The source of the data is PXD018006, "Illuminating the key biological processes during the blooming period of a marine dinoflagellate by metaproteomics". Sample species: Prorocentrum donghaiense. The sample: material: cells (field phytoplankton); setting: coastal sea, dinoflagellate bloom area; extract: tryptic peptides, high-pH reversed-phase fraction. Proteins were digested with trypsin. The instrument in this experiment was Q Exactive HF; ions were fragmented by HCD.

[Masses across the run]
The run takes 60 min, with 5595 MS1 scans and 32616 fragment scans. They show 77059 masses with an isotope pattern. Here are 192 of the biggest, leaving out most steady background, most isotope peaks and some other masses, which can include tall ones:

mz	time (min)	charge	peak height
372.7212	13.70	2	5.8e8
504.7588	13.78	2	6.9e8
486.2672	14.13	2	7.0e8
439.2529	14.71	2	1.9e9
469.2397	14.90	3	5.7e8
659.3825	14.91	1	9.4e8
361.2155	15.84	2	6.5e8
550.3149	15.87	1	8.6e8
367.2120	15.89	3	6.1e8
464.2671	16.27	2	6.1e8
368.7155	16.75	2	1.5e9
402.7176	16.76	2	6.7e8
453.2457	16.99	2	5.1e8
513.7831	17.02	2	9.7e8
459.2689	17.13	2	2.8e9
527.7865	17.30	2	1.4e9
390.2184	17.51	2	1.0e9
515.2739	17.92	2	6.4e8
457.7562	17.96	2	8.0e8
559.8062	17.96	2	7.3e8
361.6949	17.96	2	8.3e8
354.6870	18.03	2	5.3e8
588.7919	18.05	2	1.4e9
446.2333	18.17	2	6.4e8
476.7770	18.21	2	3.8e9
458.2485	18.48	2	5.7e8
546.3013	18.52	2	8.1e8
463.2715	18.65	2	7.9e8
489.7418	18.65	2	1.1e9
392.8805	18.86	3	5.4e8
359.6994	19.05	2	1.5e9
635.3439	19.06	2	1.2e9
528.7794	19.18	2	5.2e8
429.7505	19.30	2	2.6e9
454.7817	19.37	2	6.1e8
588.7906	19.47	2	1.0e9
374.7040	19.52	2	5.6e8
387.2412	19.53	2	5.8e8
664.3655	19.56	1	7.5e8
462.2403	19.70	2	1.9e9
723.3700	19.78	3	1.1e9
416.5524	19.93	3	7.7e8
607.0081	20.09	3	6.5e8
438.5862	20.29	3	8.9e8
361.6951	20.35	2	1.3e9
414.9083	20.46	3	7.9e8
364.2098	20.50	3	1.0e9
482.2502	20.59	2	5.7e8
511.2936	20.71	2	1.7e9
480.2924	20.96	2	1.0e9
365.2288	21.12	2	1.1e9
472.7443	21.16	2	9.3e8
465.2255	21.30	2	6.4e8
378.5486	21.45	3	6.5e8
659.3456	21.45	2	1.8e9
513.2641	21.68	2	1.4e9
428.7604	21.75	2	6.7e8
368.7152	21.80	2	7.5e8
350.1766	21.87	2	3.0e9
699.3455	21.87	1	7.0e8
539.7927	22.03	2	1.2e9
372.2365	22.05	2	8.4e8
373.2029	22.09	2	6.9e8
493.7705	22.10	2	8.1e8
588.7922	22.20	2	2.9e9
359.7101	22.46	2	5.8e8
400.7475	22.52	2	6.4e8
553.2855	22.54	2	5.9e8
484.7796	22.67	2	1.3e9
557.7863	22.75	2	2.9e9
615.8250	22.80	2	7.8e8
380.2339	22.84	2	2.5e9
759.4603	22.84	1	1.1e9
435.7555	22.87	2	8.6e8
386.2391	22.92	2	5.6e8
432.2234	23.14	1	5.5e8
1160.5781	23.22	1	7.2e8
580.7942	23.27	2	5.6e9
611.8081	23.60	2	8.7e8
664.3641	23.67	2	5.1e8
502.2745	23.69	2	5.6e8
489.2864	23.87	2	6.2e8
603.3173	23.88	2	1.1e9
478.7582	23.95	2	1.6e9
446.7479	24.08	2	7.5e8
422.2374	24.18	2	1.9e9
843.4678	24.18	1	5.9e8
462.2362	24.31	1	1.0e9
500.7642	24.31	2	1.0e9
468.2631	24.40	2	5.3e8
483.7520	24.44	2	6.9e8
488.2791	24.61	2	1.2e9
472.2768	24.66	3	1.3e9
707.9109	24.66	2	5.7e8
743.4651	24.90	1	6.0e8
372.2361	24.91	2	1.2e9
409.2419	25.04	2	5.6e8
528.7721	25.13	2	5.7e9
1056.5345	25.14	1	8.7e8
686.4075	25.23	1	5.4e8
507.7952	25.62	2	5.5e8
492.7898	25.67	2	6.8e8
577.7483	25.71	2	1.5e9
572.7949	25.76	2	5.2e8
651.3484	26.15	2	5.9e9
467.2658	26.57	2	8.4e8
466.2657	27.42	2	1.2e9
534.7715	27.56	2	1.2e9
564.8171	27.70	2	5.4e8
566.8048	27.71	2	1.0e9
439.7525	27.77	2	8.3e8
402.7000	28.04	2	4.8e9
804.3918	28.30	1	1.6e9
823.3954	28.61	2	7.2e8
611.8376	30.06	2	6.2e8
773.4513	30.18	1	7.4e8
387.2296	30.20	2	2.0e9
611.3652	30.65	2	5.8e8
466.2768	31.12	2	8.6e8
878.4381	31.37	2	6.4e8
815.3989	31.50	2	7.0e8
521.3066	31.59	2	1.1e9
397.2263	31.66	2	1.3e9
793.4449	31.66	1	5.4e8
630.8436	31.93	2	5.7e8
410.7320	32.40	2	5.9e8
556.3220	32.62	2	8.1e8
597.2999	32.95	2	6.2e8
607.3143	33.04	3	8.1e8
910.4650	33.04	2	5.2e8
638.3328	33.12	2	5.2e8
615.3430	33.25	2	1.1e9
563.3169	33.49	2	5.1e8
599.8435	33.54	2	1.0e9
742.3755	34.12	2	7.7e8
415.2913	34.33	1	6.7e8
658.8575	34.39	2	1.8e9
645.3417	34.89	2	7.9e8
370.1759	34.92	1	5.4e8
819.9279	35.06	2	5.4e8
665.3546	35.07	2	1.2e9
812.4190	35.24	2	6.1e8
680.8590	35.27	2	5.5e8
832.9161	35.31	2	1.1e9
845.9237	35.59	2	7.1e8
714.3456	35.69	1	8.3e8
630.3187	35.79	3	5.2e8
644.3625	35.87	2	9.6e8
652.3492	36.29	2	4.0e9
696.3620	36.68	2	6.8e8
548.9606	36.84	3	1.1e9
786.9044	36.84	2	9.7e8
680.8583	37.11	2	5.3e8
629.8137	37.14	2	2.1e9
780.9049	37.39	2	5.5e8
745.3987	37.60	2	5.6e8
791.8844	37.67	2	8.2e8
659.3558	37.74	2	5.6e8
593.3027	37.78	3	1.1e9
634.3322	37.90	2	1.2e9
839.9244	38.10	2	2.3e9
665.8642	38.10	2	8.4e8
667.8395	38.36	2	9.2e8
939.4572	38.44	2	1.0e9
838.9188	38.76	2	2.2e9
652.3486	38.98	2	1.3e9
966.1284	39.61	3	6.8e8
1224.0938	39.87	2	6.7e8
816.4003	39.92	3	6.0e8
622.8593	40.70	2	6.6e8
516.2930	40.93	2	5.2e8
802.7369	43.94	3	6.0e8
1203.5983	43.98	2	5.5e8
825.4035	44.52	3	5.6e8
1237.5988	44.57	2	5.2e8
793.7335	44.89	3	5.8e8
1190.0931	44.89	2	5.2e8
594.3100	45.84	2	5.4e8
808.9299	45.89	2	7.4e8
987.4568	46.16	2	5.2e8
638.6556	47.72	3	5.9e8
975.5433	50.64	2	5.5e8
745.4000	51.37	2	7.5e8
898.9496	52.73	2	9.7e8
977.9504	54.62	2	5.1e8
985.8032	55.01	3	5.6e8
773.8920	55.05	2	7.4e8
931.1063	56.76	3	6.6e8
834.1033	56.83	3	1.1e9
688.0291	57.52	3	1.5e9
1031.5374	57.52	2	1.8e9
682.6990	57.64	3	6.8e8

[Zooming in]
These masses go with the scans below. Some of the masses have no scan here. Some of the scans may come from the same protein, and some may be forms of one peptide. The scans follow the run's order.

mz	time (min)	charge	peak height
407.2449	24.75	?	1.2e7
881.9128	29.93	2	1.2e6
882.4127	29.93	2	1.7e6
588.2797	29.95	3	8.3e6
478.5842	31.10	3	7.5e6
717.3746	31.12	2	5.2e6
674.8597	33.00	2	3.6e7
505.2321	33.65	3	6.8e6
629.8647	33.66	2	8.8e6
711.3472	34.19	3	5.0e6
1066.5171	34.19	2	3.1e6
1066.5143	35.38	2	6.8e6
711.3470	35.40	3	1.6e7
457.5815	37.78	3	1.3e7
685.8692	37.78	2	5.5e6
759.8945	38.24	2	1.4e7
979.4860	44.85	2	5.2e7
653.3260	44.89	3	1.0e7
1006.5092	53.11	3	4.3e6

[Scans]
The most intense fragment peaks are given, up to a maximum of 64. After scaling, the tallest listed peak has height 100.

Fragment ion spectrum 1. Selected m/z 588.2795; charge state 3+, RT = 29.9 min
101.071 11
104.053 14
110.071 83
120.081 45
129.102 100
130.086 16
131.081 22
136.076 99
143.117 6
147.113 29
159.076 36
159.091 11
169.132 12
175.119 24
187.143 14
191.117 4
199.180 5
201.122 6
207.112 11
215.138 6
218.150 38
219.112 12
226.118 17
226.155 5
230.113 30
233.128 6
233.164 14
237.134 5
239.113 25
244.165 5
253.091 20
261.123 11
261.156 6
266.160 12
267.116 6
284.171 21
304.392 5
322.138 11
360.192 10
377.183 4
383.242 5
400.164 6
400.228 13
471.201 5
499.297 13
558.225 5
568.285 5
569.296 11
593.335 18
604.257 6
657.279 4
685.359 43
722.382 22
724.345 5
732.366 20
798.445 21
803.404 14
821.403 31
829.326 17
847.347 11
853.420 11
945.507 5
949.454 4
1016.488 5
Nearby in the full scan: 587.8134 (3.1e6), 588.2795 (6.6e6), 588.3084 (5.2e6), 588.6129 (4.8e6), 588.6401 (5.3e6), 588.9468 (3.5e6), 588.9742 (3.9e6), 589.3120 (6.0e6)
Interpreted peaks: y1 at 147.113; y2 at 284.171; y3 at 383.242; y5 at 569.296; y6 at 732.366; y7 at 803.404; b2 at 253.091; b3 at 400.164; b4 at 471.201; b5 at 558.225; b8 at 847.347; y1-H2O at 129.102; y1-NH3 at 130.086; y2-H2O at 266.160; b8-H2O at 829.326; M immonium at 104.053; H immonium at 110.071; F immonium at 120.081; Y immonium at 136.076
ID: DHFASMGTIAYADVHK
Posterior probability: 0.99

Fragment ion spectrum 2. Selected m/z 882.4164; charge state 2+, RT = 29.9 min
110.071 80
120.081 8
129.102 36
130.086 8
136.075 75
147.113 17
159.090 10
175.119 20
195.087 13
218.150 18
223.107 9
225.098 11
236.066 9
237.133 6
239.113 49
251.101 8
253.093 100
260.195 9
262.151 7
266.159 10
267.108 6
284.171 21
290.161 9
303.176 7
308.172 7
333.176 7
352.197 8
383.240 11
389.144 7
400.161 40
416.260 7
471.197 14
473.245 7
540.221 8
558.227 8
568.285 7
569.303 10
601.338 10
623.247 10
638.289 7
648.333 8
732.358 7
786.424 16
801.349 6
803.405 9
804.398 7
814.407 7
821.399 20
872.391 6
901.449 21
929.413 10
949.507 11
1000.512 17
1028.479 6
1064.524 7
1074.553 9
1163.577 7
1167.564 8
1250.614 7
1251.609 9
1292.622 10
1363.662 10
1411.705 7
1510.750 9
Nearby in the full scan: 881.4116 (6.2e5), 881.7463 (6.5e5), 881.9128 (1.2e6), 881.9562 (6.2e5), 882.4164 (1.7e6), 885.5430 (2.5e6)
Interpreted peaks: y1 at 147.113; y2 at 284.171; y3 at 383.240; y5 at 569.303; y6 at 732.358; y7 at 803.405; y10 at 1074.553; y12 at 1292.622; y13 at 1363.662; b2 at 253.093; b3 at 400.161; b4 at 471.197; b5 at 558.227; y1-H2O at 129.102; y1-NH3 at 130.086; y2-H2O at 266.159; y9-NH3 at 1000.512; b5-H2O at 540.221; a2 at 225.098; internal-VH at 237.133; H immonium at 110.071; F immonium at 120.081; Y immonium at 136.075
ID: DHFASMGTIAYADVHK with an M+1 precursor
Posterior probability: 0.99

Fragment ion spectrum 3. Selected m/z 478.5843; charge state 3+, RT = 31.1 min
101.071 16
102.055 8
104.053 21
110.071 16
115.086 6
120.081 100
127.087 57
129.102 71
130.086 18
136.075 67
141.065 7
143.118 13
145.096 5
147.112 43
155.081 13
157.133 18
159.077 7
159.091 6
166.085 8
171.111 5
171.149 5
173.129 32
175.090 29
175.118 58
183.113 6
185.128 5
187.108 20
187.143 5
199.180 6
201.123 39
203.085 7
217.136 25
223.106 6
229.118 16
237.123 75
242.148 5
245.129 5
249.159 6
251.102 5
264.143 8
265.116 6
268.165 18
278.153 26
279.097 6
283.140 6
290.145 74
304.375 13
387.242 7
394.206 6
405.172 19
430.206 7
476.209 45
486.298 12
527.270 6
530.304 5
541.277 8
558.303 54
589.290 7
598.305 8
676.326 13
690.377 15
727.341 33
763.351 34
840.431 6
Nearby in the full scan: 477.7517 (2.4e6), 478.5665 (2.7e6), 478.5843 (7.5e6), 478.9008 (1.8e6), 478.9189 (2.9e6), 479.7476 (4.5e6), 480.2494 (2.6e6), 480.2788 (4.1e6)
Interpreted peaks: y1 at 175.118; y2 at 290.145; y3 at 405.172; y4 at 476.209; y5 at 589.290; y6 at 676.326; y7 at 763.351; b5 at 558.303; y8-NH3 2+ at 430.206; b4-NH3 at 394.206; b5-NH3 at 541.277; a5 at 530.304; internal-PAN at 283.140; F immonium at 120.081
ID: KPANFISSIADDR
Posterior probability: 0.99

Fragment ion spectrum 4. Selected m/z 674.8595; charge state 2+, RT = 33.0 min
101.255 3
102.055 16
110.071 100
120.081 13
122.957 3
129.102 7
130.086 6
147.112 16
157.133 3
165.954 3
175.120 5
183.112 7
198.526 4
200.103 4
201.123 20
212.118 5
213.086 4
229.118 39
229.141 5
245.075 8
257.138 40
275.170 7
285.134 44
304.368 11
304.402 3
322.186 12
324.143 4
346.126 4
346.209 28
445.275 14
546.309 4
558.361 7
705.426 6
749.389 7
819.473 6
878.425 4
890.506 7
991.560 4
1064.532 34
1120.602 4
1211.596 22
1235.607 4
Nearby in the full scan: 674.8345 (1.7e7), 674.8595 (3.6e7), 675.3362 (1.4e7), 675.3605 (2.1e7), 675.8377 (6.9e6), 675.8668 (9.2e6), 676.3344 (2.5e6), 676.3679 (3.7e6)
Interpreted peaks: y1 at 147.112; y2 at 275.170; y3 at 346.209; y4 at 445.275; y5 at 558.361; y6 at 705.426; y7 at 819.473; y8 at 890.506; y9 at 991.560; y10 at 1120.602; y11 at 1235.607; b2 at 229.118; y1-H2O at 129.102; y1-NH3 at 130.086; a2 at 201.123; internal-DET at 346.126; E immonium at 102.055; F immonium at 120.081
ID: IDETANFLVAQK
Posterior probability: 0.99

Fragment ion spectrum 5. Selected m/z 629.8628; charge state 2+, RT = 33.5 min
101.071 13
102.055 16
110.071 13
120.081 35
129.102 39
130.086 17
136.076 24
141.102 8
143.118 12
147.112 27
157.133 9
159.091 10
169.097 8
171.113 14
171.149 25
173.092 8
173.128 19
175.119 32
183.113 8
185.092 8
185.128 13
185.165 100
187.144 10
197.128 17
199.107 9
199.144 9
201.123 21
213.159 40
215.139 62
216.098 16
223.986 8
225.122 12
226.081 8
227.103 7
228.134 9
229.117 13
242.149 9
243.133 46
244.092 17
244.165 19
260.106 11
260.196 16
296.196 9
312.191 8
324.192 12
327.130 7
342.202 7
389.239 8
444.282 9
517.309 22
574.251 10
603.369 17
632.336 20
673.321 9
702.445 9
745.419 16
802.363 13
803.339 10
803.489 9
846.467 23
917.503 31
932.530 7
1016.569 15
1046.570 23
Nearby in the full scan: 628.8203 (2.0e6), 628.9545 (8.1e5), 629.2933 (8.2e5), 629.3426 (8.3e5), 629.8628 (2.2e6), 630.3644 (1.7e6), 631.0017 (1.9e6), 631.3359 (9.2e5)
Interpreted peaks: y1 at 147.112; y2 at 260.196; y3 at 389.239; y5 at 603.369; y6 at 702.445; y7 at 803.489; y8 at 932.530; y9 at 1046.570; b2 at 213.159; y1-H2O at 129.102; y1-NH3 at 130.086; a2 at 185.165; E immonium at 102.055
ID: LVNETVTIELK
Posterior probability: 0.90

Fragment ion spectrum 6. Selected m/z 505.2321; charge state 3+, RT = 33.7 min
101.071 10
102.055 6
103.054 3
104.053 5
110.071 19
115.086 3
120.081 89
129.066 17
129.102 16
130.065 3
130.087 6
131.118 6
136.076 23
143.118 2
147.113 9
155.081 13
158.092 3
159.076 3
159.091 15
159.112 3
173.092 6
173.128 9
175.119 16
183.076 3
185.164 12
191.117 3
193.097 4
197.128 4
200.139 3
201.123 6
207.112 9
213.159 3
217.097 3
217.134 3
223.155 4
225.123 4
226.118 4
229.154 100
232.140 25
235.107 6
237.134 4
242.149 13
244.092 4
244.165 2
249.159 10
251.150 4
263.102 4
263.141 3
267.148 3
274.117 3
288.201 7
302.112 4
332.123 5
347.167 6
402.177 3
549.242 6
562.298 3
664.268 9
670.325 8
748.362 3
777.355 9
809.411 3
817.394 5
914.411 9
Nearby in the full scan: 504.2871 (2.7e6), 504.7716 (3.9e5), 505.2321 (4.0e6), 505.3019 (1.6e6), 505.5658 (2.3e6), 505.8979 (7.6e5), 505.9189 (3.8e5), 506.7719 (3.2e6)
Interpreted peaks: y1 at 175.119; y2 at 232.140; y3 at 347.167; y5 at 549.242; y6 at 664.268; y7 at 777.355; y8 at 914.411; b2 at 129.066; y1-NH3 at 158.092; a2 at 101.071; internal-GAD at 244.092; M immonium at 104.053; H immonium at 110.071; W immonium at 159.091
ID: AGADWVHIDAMDGR
Posterior probability: 0.99

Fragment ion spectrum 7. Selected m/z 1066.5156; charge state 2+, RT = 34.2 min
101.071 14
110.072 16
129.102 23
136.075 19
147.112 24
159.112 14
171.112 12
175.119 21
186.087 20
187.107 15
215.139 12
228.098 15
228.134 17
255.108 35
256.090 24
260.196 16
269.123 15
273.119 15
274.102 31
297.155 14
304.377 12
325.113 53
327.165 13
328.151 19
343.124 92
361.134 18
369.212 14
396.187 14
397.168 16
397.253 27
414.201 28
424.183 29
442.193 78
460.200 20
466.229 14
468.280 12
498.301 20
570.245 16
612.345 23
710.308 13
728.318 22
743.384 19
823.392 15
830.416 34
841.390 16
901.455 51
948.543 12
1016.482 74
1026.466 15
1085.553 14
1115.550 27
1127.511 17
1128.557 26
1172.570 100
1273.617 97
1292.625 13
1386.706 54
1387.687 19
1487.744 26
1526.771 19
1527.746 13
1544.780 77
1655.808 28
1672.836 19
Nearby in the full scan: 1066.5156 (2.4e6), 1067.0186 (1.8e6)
Interpreted peaks: y1 at 147.112; y2 at 260.196; y3 at 397.253; y4 at 498.301; y5 at 612.345; y6 at 743.384; y7 at 830.416; y8 at 901.455; y9 at 1016.482; y10 at 1115.550; y11 at 1172.570; y12 at 1273.617; y13 at 1386.706; y14 at 1487.744; y15 at 1544.780; y16 at 1672.836; b3 at 274.102; b4 at 361.134; b5 at 460.200; y1-H2O at 129.102; y15-H2O at 1526.771; y15-NH3 at 1527.746; y16-NH3 at 1655.808; b3-H2O at 256.090; b4-H2O at 343.124; b5-H2O at 442.193; b6-H2O at 570.245; b8-H2O at 728.318; internal-SV-CO at 159.112; internal-QG at 186.087; internal-SV at 187.107; internal-TL at 215.139; internal-VQ at 228.134; Q immonium at 101.071; H immonium at 110.072
ID: N(+0.98)GTSVQGTLTGVDASMNTHLK
Posterior probability: 0.95

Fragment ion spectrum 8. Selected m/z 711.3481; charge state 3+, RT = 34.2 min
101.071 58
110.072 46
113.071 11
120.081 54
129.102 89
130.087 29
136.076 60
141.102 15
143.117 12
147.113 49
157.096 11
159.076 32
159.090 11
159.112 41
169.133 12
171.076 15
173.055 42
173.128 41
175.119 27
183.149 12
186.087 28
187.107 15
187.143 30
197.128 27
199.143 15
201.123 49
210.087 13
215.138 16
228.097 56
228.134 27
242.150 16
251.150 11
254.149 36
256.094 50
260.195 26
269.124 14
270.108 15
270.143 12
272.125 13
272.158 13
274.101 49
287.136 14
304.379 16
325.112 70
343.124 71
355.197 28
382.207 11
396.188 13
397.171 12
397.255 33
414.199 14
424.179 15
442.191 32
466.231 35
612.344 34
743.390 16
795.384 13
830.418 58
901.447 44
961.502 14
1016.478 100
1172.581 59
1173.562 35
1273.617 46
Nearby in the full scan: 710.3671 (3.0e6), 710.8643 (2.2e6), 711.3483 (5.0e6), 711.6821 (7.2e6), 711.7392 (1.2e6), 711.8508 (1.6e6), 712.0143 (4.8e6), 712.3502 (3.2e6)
Same neutral mass as scan 7, in a different charge state and at about the same time. Recurring here: that scan's y3, y5, y6, y7, y8, y9, y11 and y12.
Interpreted peaks: y1 at 147.113; y2 at 260.195; y3 at 397.255; y5 at 612.344; y6 at 743.390; y7 at 830.418; y8 at 901.447; y9 at 1016.478; y11 at 1172.581; y12 at 1273.617; b2 at 173.055; b3 at 274.101; y1-H2O at 129.102; y1-NH3 at 130.087; b3-H2O at 256.094; b4-H2O at 343.124; b5-H2O at 442.191; internal-GTL-H2O at 254.149; internal-QGT-H2O at 269.124; internal-GVD at 272.125; internal-GTL at 272.158; internal-QGT at 287.136; Q immonium at 101.071; H immonium at 110.072
ID: N(+0.98)GTSVQGTLTGVDASMNTHLK
Posterior probability: 0.98

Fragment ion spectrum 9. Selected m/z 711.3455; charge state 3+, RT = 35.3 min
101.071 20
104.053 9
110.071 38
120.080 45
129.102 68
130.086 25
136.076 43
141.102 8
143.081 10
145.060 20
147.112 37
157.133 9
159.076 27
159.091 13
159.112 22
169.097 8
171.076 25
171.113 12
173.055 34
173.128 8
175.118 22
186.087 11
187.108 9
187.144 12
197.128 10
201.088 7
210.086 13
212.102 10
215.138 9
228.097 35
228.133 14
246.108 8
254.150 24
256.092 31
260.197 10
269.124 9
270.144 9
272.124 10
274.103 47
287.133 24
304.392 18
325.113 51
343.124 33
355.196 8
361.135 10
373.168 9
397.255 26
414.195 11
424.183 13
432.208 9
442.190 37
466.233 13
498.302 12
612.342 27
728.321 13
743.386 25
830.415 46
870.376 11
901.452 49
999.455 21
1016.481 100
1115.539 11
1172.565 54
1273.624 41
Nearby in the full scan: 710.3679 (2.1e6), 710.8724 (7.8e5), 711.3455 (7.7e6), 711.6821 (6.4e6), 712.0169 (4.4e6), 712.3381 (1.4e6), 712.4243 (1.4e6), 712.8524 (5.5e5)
The same neutral mass as scan 7, in a different charge state. Recurring here: scan 7's y5, y6, y7, y8, y9, y10, y11 and y12.
Interpreted peaks: y1 at 147.112; y2 at 260.197; y3 at 397.255; y4 at 498.302; y5 at 612.342; y6 at 743.386; y7 at 830.415; y8 at 901.452; y9 at 1016.481; y10 at 1115.539; y11 at 1172.565; y12 at 1273.624; b2 at 173.055; b3 at 274.103; b4 at 361.135; y1-H2O at 129.102; y1-NH3 at 130.086; b3-H2O at 256.092; b4-H2O at 343.124; b5-H2O at 442.190; b8-H2O at 728.321; a2 at 145.060; a3 at 246.108; internal-GT at 159.076; internal-SV-CO at 159.112; internal-SV-H2O at 169.097; internal-QG at 186.087; internal-SV at 187.108; internal-TL-CO at 187.144; internal-TL-H2O at 197.128; internal-TL at 215.138; internal-VQ at 228.133; internal-QGT-H2O at 269.124; internal-GVD at 272.124; internal-QGT at 287.133; internal-TGVD at 373.168; Q immonium at 101.071; M immonium at 104.053; H immonium at 110.071
ID: N(+0.98)GTSVQGTLTGVDASMNTHLK
Posterior probability: 0.98

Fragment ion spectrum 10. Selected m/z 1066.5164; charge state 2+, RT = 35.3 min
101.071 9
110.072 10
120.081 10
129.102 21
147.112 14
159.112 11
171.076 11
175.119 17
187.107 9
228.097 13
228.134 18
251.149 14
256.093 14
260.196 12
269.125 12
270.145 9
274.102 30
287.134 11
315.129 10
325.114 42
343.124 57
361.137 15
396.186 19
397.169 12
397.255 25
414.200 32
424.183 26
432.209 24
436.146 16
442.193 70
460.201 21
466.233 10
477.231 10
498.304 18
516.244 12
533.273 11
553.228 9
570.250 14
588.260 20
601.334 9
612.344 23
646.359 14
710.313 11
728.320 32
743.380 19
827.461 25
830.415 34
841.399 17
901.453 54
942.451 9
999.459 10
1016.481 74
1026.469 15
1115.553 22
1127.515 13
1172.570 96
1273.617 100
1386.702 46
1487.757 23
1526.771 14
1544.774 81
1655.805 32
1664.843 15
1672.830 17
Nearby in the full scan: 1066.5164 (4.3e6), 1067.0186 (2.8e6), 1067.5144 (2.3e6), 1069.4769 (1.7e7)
The same precursor as scan 7. Recurring here: that scan's y9, y10, y11, y12, y13, y14, y15 and y16.
Interpreted peaks: y1 at 147.112; y2 at 260.196; y3 at 397.255; y4 at 498.304; y5 at 612.344; y6 at 743.380; y7 at 830.415; y8 at 901.453; y9 at 1016.481; y10 at 1115.553; y11 at 1172.570; y12 at 1273.617; y13 at 1386.702; y14 at 1487.757; y15 at 1544.774; y16 at 1672.830; b3 at 274.102; b4 at 361.137; b5 at 460.201; b6 at 588.260; y1-H2O at 129.102; y15-H2O at 1526.771; y16-NH3 at 1655.805; b3-H2O at 256.093; b4-H2O at 343.124; b5-H2O at 442.193; b6-H2O at 570.250; b8-H2O at 728.320; b9-H2O at 841.399; b10-H2O at 942.451; a5 at 432.209; internal-SV-CO at 159.112; internal-SV at 187.107; internal-VQ at 228.134; internal-HL at 251.149; internal-QGT-H2O at 269.125; internal-QGT at 287.134; Q immonium at 101.071; H immonium at 110.072
ID: N(+0.98)GTSVQGTLTGVDASMNTHLK
Posterior probability: 0.99

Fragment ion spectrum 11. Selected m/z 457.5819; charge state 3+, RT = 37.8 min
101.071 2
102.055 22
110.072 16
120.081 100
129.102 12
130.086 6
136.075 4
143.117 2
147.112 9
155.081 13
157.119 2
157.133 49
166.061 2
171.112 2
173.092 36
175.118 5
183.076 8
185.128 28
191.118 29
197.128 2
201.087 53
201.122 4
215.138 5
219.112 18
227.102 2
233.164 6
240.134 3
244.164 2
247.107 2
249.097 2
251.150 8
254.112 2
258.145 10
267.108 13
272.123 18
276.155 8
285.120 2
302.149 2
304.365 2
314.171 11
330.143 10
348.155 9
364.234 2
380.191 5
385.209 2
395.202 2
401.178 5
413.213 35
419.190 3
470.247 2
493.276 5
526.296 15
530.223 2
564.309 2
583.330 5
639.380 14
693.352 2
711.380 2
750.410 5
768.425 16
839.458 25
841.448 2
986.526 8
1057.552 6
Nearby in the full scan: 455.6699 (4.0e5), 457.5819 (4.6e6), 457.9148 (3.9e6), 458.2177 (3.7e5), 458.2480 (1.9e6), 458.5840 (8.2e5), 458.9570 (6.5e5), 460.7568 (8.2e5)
Interpreted peaks: y1 at 147.112; y2 at 276.155; y3 at 413.213; y4 at 526.296; y5 at 639.380; y6 at 768.425; y7 at 839.458; y8 at 986.526; b2 at 185.128; b3 at 314.171; b4 at 385.209; y1-H2O at 129.102; y1-NH3 at 130.086; y2-H2O at 258.145; y3-H2O at 395.202; y6-H2O at 750.410; a2 at 157.133; internal-AE-CO at 173.092; internal-AE-H2O at 183.076; internal-AF-CO at 191.118; internal-AE at 201.087; internal-AF at 219.112; internal-HE-H2O at 249.097; internal-IH at 251.150; internal-AEA-H2O at 254.112; internal-HE at 267.108; internal-AEA at 272.123; internal-EAF-H2O at 330.143; internal-EAF at 348.155; internal-LIH at 364.234; internal-IHE at 380.191; internal-AEAF at 419.190; internal-ELIH at 493.276; E immonium at 102.055; H immonium at 110.072; F immonium at 120.081
ID: LAEAFAELIHEK
Posterior probability: 0.99

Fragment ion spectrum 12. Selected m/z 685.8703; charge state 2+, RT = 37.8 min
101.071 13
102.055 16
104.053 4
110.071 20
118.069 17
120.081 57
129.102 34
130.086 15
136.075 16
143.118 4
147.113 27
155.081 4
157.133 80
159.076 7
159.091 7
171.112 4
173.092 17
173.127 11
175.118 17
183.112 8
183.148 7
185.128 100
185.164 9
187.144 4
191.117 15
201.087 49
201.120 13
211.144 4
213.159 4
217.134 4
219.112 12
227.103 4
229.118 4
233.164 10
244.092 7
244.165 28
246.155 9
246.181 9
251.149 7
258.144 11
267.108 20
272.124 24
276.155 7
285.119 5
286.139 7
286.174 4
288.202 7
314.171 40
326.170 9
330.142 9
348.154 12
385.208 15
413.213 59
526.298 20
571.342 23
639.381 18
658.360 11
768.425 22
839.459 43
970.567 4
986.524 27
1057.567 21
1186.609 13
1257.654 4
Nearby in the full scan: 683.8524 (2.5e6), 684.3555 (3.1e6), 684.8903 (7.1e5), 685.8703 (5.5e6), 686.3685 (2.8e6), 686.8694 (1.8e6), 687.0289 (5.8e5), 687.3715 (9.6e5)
The same neutral mass as scan 11, in a different charge state and at about the same time. Recurring here: that scan's y1, y2, y3, y4, y5, y6, y7 and y8.
Interpreted peaks: y1 at 147.113; y2 at 276.155; y3 at 413.213; y4 at 526.298; y5 at 639.381; y6 at 768.425; y7 at 839.459; y8 at 986.524; y9 at 1057.567; y10 at 1186.609; y11 at 1257.654; b2 at 185.128; b3 at 314.171; b4 at 385.208; y1-H2O at 129.102; y1-NH3 at 130.086; y2-H2O at 258.144; a2 at 157.133; a3 at 286.174; internal-AE-CO at 173.092; internal-AF-CO at 191.117; internal-AE at 201.087; internal-AF at 219.112; internal-IH at 251.149; internal-HE at 267.108; internal-AEA at 272.124; internal-EAF-H2O at 330.142; internal-EAF at 348.154; E immonium at 102.055; H immonium at 110.071; F immonium at 120.081
ID: LAEAFAELIHEK
Posterior probability: 0.99

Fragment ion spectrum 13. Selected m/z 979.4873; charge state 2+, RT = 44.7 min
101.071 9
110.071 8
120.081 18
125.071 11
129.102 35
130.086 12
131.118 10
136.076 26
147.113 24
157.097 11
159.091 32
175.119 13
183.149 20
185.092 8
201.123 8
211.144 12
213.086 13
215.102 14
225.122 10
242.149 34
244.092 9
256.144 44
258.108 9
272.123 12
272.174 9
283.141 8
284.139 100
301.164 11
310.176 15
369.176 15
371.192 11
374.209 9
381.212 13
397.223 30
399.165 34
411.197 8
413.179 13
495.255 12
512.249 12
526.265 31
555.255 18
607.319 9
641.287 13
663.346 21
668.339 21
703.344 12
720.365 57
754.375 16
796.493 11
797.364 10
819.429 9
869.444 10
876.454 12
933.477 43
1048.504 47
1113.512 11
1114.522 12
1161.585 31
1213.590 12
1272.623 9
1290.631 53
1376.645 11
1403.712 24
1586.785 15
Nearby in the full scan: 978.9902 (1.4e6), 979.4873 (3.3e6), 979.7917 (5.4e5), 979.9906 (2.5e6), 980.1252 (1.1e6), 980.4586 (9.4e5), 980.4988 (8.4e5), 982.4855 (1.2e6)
Interpreted peaks: y1 at 147.113; y2 at 310.176; y3 at 381.212; y4 at 495.255; y6 at 663.346; y7 at 720.365; y8 at 819.429; y9 at 876.454; y10 at 933.477; y11 at 1048.504; y12 at 1161.585; y13 at 1290.631; y14 at 1403.712; b2 at 157.097; b3 at 272.123; b4 at 369.176; b5 at 555.255; b6 at 668.339; y1-NH3 at 130.086; y7-NH3 at 703.344; y13-H2O at 1272.623; a2 at 129.102; internal-DP-CO at 185.092; internal-DP at 213.086; internal-VD at 215.102; internal-PW-CO at 256.144; internal-PAN at 283.141; internal-PW at 284.139; internal-PWI at 397.223; internal-DPW at 399.165; internal-DPWI at 512.249; internal-PWIE at 526.265; internal-PWIEID at 754.375; Y immonium at 136.076; W immonium at 159.091
ID: GVDPWIEIDGGVGPANAYK
Posterior probability: 0.99

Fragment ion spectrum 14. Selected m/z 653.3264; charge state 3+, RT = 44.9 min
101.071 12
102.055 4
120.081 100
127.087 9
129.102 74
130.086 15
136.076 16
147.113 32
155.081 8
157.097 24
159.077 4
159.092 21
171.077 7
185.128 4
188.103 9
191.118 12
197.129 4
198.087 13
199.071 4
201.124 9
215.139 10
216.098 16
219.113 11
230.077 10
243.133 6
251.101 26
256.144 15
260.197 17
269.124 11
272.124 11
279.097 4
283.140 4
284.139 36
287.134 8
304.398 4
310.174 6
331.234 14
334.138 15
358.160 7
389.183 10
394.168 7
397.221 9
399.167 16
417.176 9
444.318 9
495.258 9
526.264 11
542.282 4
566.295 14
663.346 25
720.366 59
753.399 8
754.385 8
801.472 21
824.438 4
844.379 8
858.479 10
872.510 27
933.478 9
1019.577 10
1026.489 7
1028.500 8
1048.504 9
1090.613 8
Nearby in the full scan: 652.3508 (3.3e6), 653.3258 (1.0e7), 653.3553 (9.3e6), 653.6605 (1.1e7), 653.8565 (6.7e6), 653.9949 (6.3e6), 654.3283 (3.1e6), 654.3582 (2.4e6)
Same neutral mass as scan 13, in a different charge state and at about the same time. Shared peaks include scan 13's b3, y1, y2, y4, y6, y7, y10 and y11.
Interpreted peaks: y1 at 147.113; y2 at 310.174; y4 at 495.258; y5 at 566.295; y6 at 663.346; y7 at 720.366; y10 at 933.478; y11 at 1048.504; b2 at 157.097; b3 at 272.124; y1-NH3 at 130.086; a2 at 129.102; internal-DGG at 230.077; internal-PAN at 283.140; internal-EID at 358.160; internal-PWI at 397.221; internal-DPW at 399.167; internal-PWIE at 526.264; E immonium at 102.055; Y immonium at 136.076; W immonium at 159.092
ID: GVDPWIEIDGGVGPANAYK
Posterior probability: 0.99

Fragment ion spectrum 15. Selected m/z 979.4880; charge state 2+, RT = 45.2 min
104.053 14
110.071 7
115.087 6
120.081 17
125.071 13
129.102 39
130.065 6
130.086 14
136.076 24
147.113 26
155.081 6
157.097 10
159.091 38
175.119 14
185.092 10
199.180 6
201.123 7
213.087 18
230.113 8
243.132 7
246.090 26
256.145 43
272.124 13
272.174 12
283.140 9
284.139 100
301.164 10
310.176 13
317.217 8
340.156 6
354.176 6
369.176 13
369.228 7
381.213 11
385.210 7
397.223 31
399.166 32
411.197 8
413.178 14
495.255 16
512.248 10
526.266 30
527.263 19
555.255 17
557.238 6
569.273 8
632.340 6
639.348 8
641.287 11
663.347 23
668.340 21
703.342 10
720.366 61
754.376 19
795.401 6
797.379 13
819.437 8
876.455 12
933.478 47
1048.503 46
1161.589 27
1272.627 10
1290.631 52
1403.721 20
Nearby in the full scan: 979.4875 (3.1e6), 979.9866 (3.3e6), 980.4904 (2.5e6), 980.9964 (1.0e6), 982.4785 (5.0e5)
The same precursor as scan 13. The peaks in common include that scan's y7, y8, y9, y10, y11, y12, y13 and y14.
Interpreted peaks: y1 at 147.113; y2 at 310.176; y3 at 381.213; y4 at 495.255; y6 at 663.347; y7 at 720.366; y8 at 819.437; y9 at 876.455; y10 at 933.478; y11 at 1048.503; y12 at 1161.589; y13 at 1290.631; y14 at 1403.721; y15 2+ at 795.401; b2 at 157.097; b3 at 272.124; b4 at 369.176; b5 at 555.255; b6 at 668.340; b7 at 797.379; y1-NH3 at 130.086; y7-NH3 at 703.342; y13-H2O at 1272.627; a2 at 129.102; a5 at 527.263; internal-GP at 155.081; internal-DP-CO at 185.092; internal-DP at 213.087; internal-IE at 243.132; internal-PW-CO at 256.145; internal-PAN at 283.140; internal-PW at 284.139; internal-PANA at 354.176; internal-PWI at 397.223; internal-DPW at 399.166; internal-DPWI at 512.248; internal-PWIE at 526.266; internal-PWIEI at 639.348; internal-PWIEID at 754.376; Y immonium at 136.076; W immonium at 159.091
ID: GVDPWIEIDGGVGPANAYK
Posterior probability: 0.99

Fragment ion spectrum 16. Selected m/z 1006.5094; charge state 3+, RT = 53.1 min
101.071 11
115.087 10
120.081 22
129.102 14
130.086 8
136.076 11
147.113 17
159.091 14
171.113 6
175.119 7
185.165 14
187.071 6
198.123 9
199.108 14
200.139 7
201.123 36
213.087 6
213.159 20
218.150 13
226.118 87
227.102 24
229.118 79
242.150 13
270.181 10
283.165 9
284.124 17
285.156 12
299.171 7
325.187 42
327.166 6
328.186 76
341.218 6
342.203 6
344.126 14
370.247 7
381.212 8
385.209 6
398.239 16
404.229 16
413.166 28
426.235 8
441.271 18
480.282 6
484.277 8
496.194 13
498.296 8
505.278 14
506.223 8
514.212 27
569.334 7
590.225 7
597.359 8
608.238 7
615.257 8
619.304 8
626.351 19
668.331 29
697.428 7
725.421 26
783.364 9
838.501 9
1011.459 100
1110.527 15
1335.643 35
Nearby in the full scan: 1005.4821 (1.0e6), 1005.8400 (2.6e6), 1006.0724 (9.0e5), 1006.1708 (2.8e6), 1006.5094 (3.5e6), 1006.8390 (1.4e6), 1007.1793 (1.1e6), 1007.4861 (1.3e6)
Interpreted peaks: y1 at 147.113; y2 at 218.150; y3 at 404.229; y4 at 505.278; y6 at 783.364; y8 at 1011.459; y9 at 1110.527; y11 at 1335.643; b2 at 229.118; b3 at 328.186; b4 at 441.271; b5 at 569.334; b6 at 626.351; b7 at 725.421; b8 at 838.501; y1-H2O at 129.102; y1-NH3 at 130.086; y2-H2O at 200.139; a2 at 201.123; a7 at 697.428; internal-TP-CO at 171.113; internal-LV-CO at 185.165; internal-EG at 187.071; internal-PQ-CO at 198.123; internal-TP at 199.108; internal-LV at 213.159; internal-PQ at 226.118; internal-PE at 227.102; internal-LQ at 242.150; internal-GVI at 270.181; internal-PEG at 284.124; internal-QGV at 285.156; internal-LQG at 299.171; internal-PQV at 325.187; internal-TPQ at 327.166; internal-VLQ at 341.218; internal-IVE at 342.203; internal-PMD at 344.126; internal-VLQG at 398.239; internal-PEGE at 413.166; internal-TPQV at 426.235; internal-PEGET at 514.212; internal-PMDYT at 608.238; Q immonium at 101.071; Y immonium at 136.076; W immonium at 159.091
ID: DLVLQGVIVETPEGETPQVPMDYTWAK with an M+2 precursor
Posterior probability: 0.99

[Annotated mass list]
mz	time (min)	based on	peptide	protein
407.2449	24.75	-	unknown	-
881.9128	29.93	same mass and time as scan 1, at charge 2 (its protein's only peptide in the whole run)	DHFASMGTIAYADVHK	RRM domain-containing protein (A0ABN9SPA7) (rests on one peptide)
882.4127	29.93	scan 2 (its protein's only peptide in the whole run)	DHFASMGTIAYADVHK with an M+1 precursor	RRM domain-containing protein (A0ABN9SPA7) (rests on one peptide)
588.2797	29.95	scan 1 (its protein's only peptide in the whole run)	DHFASMGTIAYADVHK	RRM domain-containing protein (A0ABN9SPA7) (rests on one peptide)
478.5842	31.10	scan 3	KPANFISSIADDR	ATP-citrate synthase (A0ABN9QJ18)
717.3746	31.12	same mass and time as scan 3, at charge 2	KPANFISSIADDR	ATP-citrate synthase (A0ABN9QJ18)
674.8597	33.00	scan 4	IDETANFLVAQK	ATP-citrate synthase (A0ABN9QJ18)
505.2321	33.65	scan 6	AGADWVHIDAMDGR	ribulose-phosphate 3-epimerase (A0ABN9SZ42)
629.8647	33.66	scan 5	LVNETVTIELK	Small nuclear ribonucleoprotein Sm D1 (A0ABN9PX75)
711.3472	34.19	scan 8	N(+0.98)GTSVQGTLTGVDASMNTHLK	Small nuclear ribonucleoprotein Sm D1 (A0ABN9PX75)
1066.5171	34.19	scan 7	N(+0.98)GTSVQGTLTGVDASMNTHLK	Small nuclear ribonucleoprotein Sm D1 (A0ABN9PX75)
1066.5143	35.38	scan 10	N(+0.98)GTSVQGTLTGVDASMNTHLK	Small nuclear ribonucleoprotein Sm D1 (A0ABN9PX75)
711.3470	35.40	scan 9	N(+0.98)GTSVQGTLTGVDASMNTHLK	Small nuclear ribonucleoprotein Sm D1 (A0ABN9PX75)
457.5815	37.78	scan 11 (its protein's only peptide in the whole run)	LAEAFAELIHEK	methionine synthase (A0ABN9V5N9) (rests on one peptide)
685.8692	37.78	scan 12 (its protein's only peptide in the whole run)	LAEAFAELIHEK	methionine synthase (A0ABN9V5N9) (rests on one peptide)
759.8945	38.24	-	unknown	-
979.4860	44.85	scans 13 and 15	GVDPWIEIDGGVGPANAYK	ribulose-phosphate 3-epimerase (A0ABN9SZ42)
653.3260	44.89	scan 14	GVDPWIEIDGGVGPANAYK	ribulose-phosphate 3-epimerase (A0ABN9SZ42)
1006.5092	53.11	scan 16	DLVLQGVIVETPEGETPQVPMDYTWAK with an M+2 precursor	ATP-citrate synthase (A0ABN9QJ18)

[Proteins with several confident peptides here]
- Scans 3, 4 and 16: 3 peptides of ATP-citrate synthase (PCOR1329_LOCUS11703, A0ABN9QJ18, Prorocentrum cordatum). These scans cover residues 231-242, 786-812 and 819-831 of its 1084 residues.
- Scans 5, 7, 8, 9 and 10: 2 peptides of Small nuclear ribonucleoprotein Sm D1 (PCOR1329_LOCUS4903, A0ABN9PX75, Prorocentrum cordatum). These scans cover residues 10-41 of its 125 residues.
- Scans 6, 13, 14 and 15: 2 peptides of ribulose-phosphate 3-epimerase (PCOR1329_LOCUS33973, A0ABN9SZ42, Prorocentrum cordatum). These scans cover residues 131-144 and 274-292 of its 329 residues.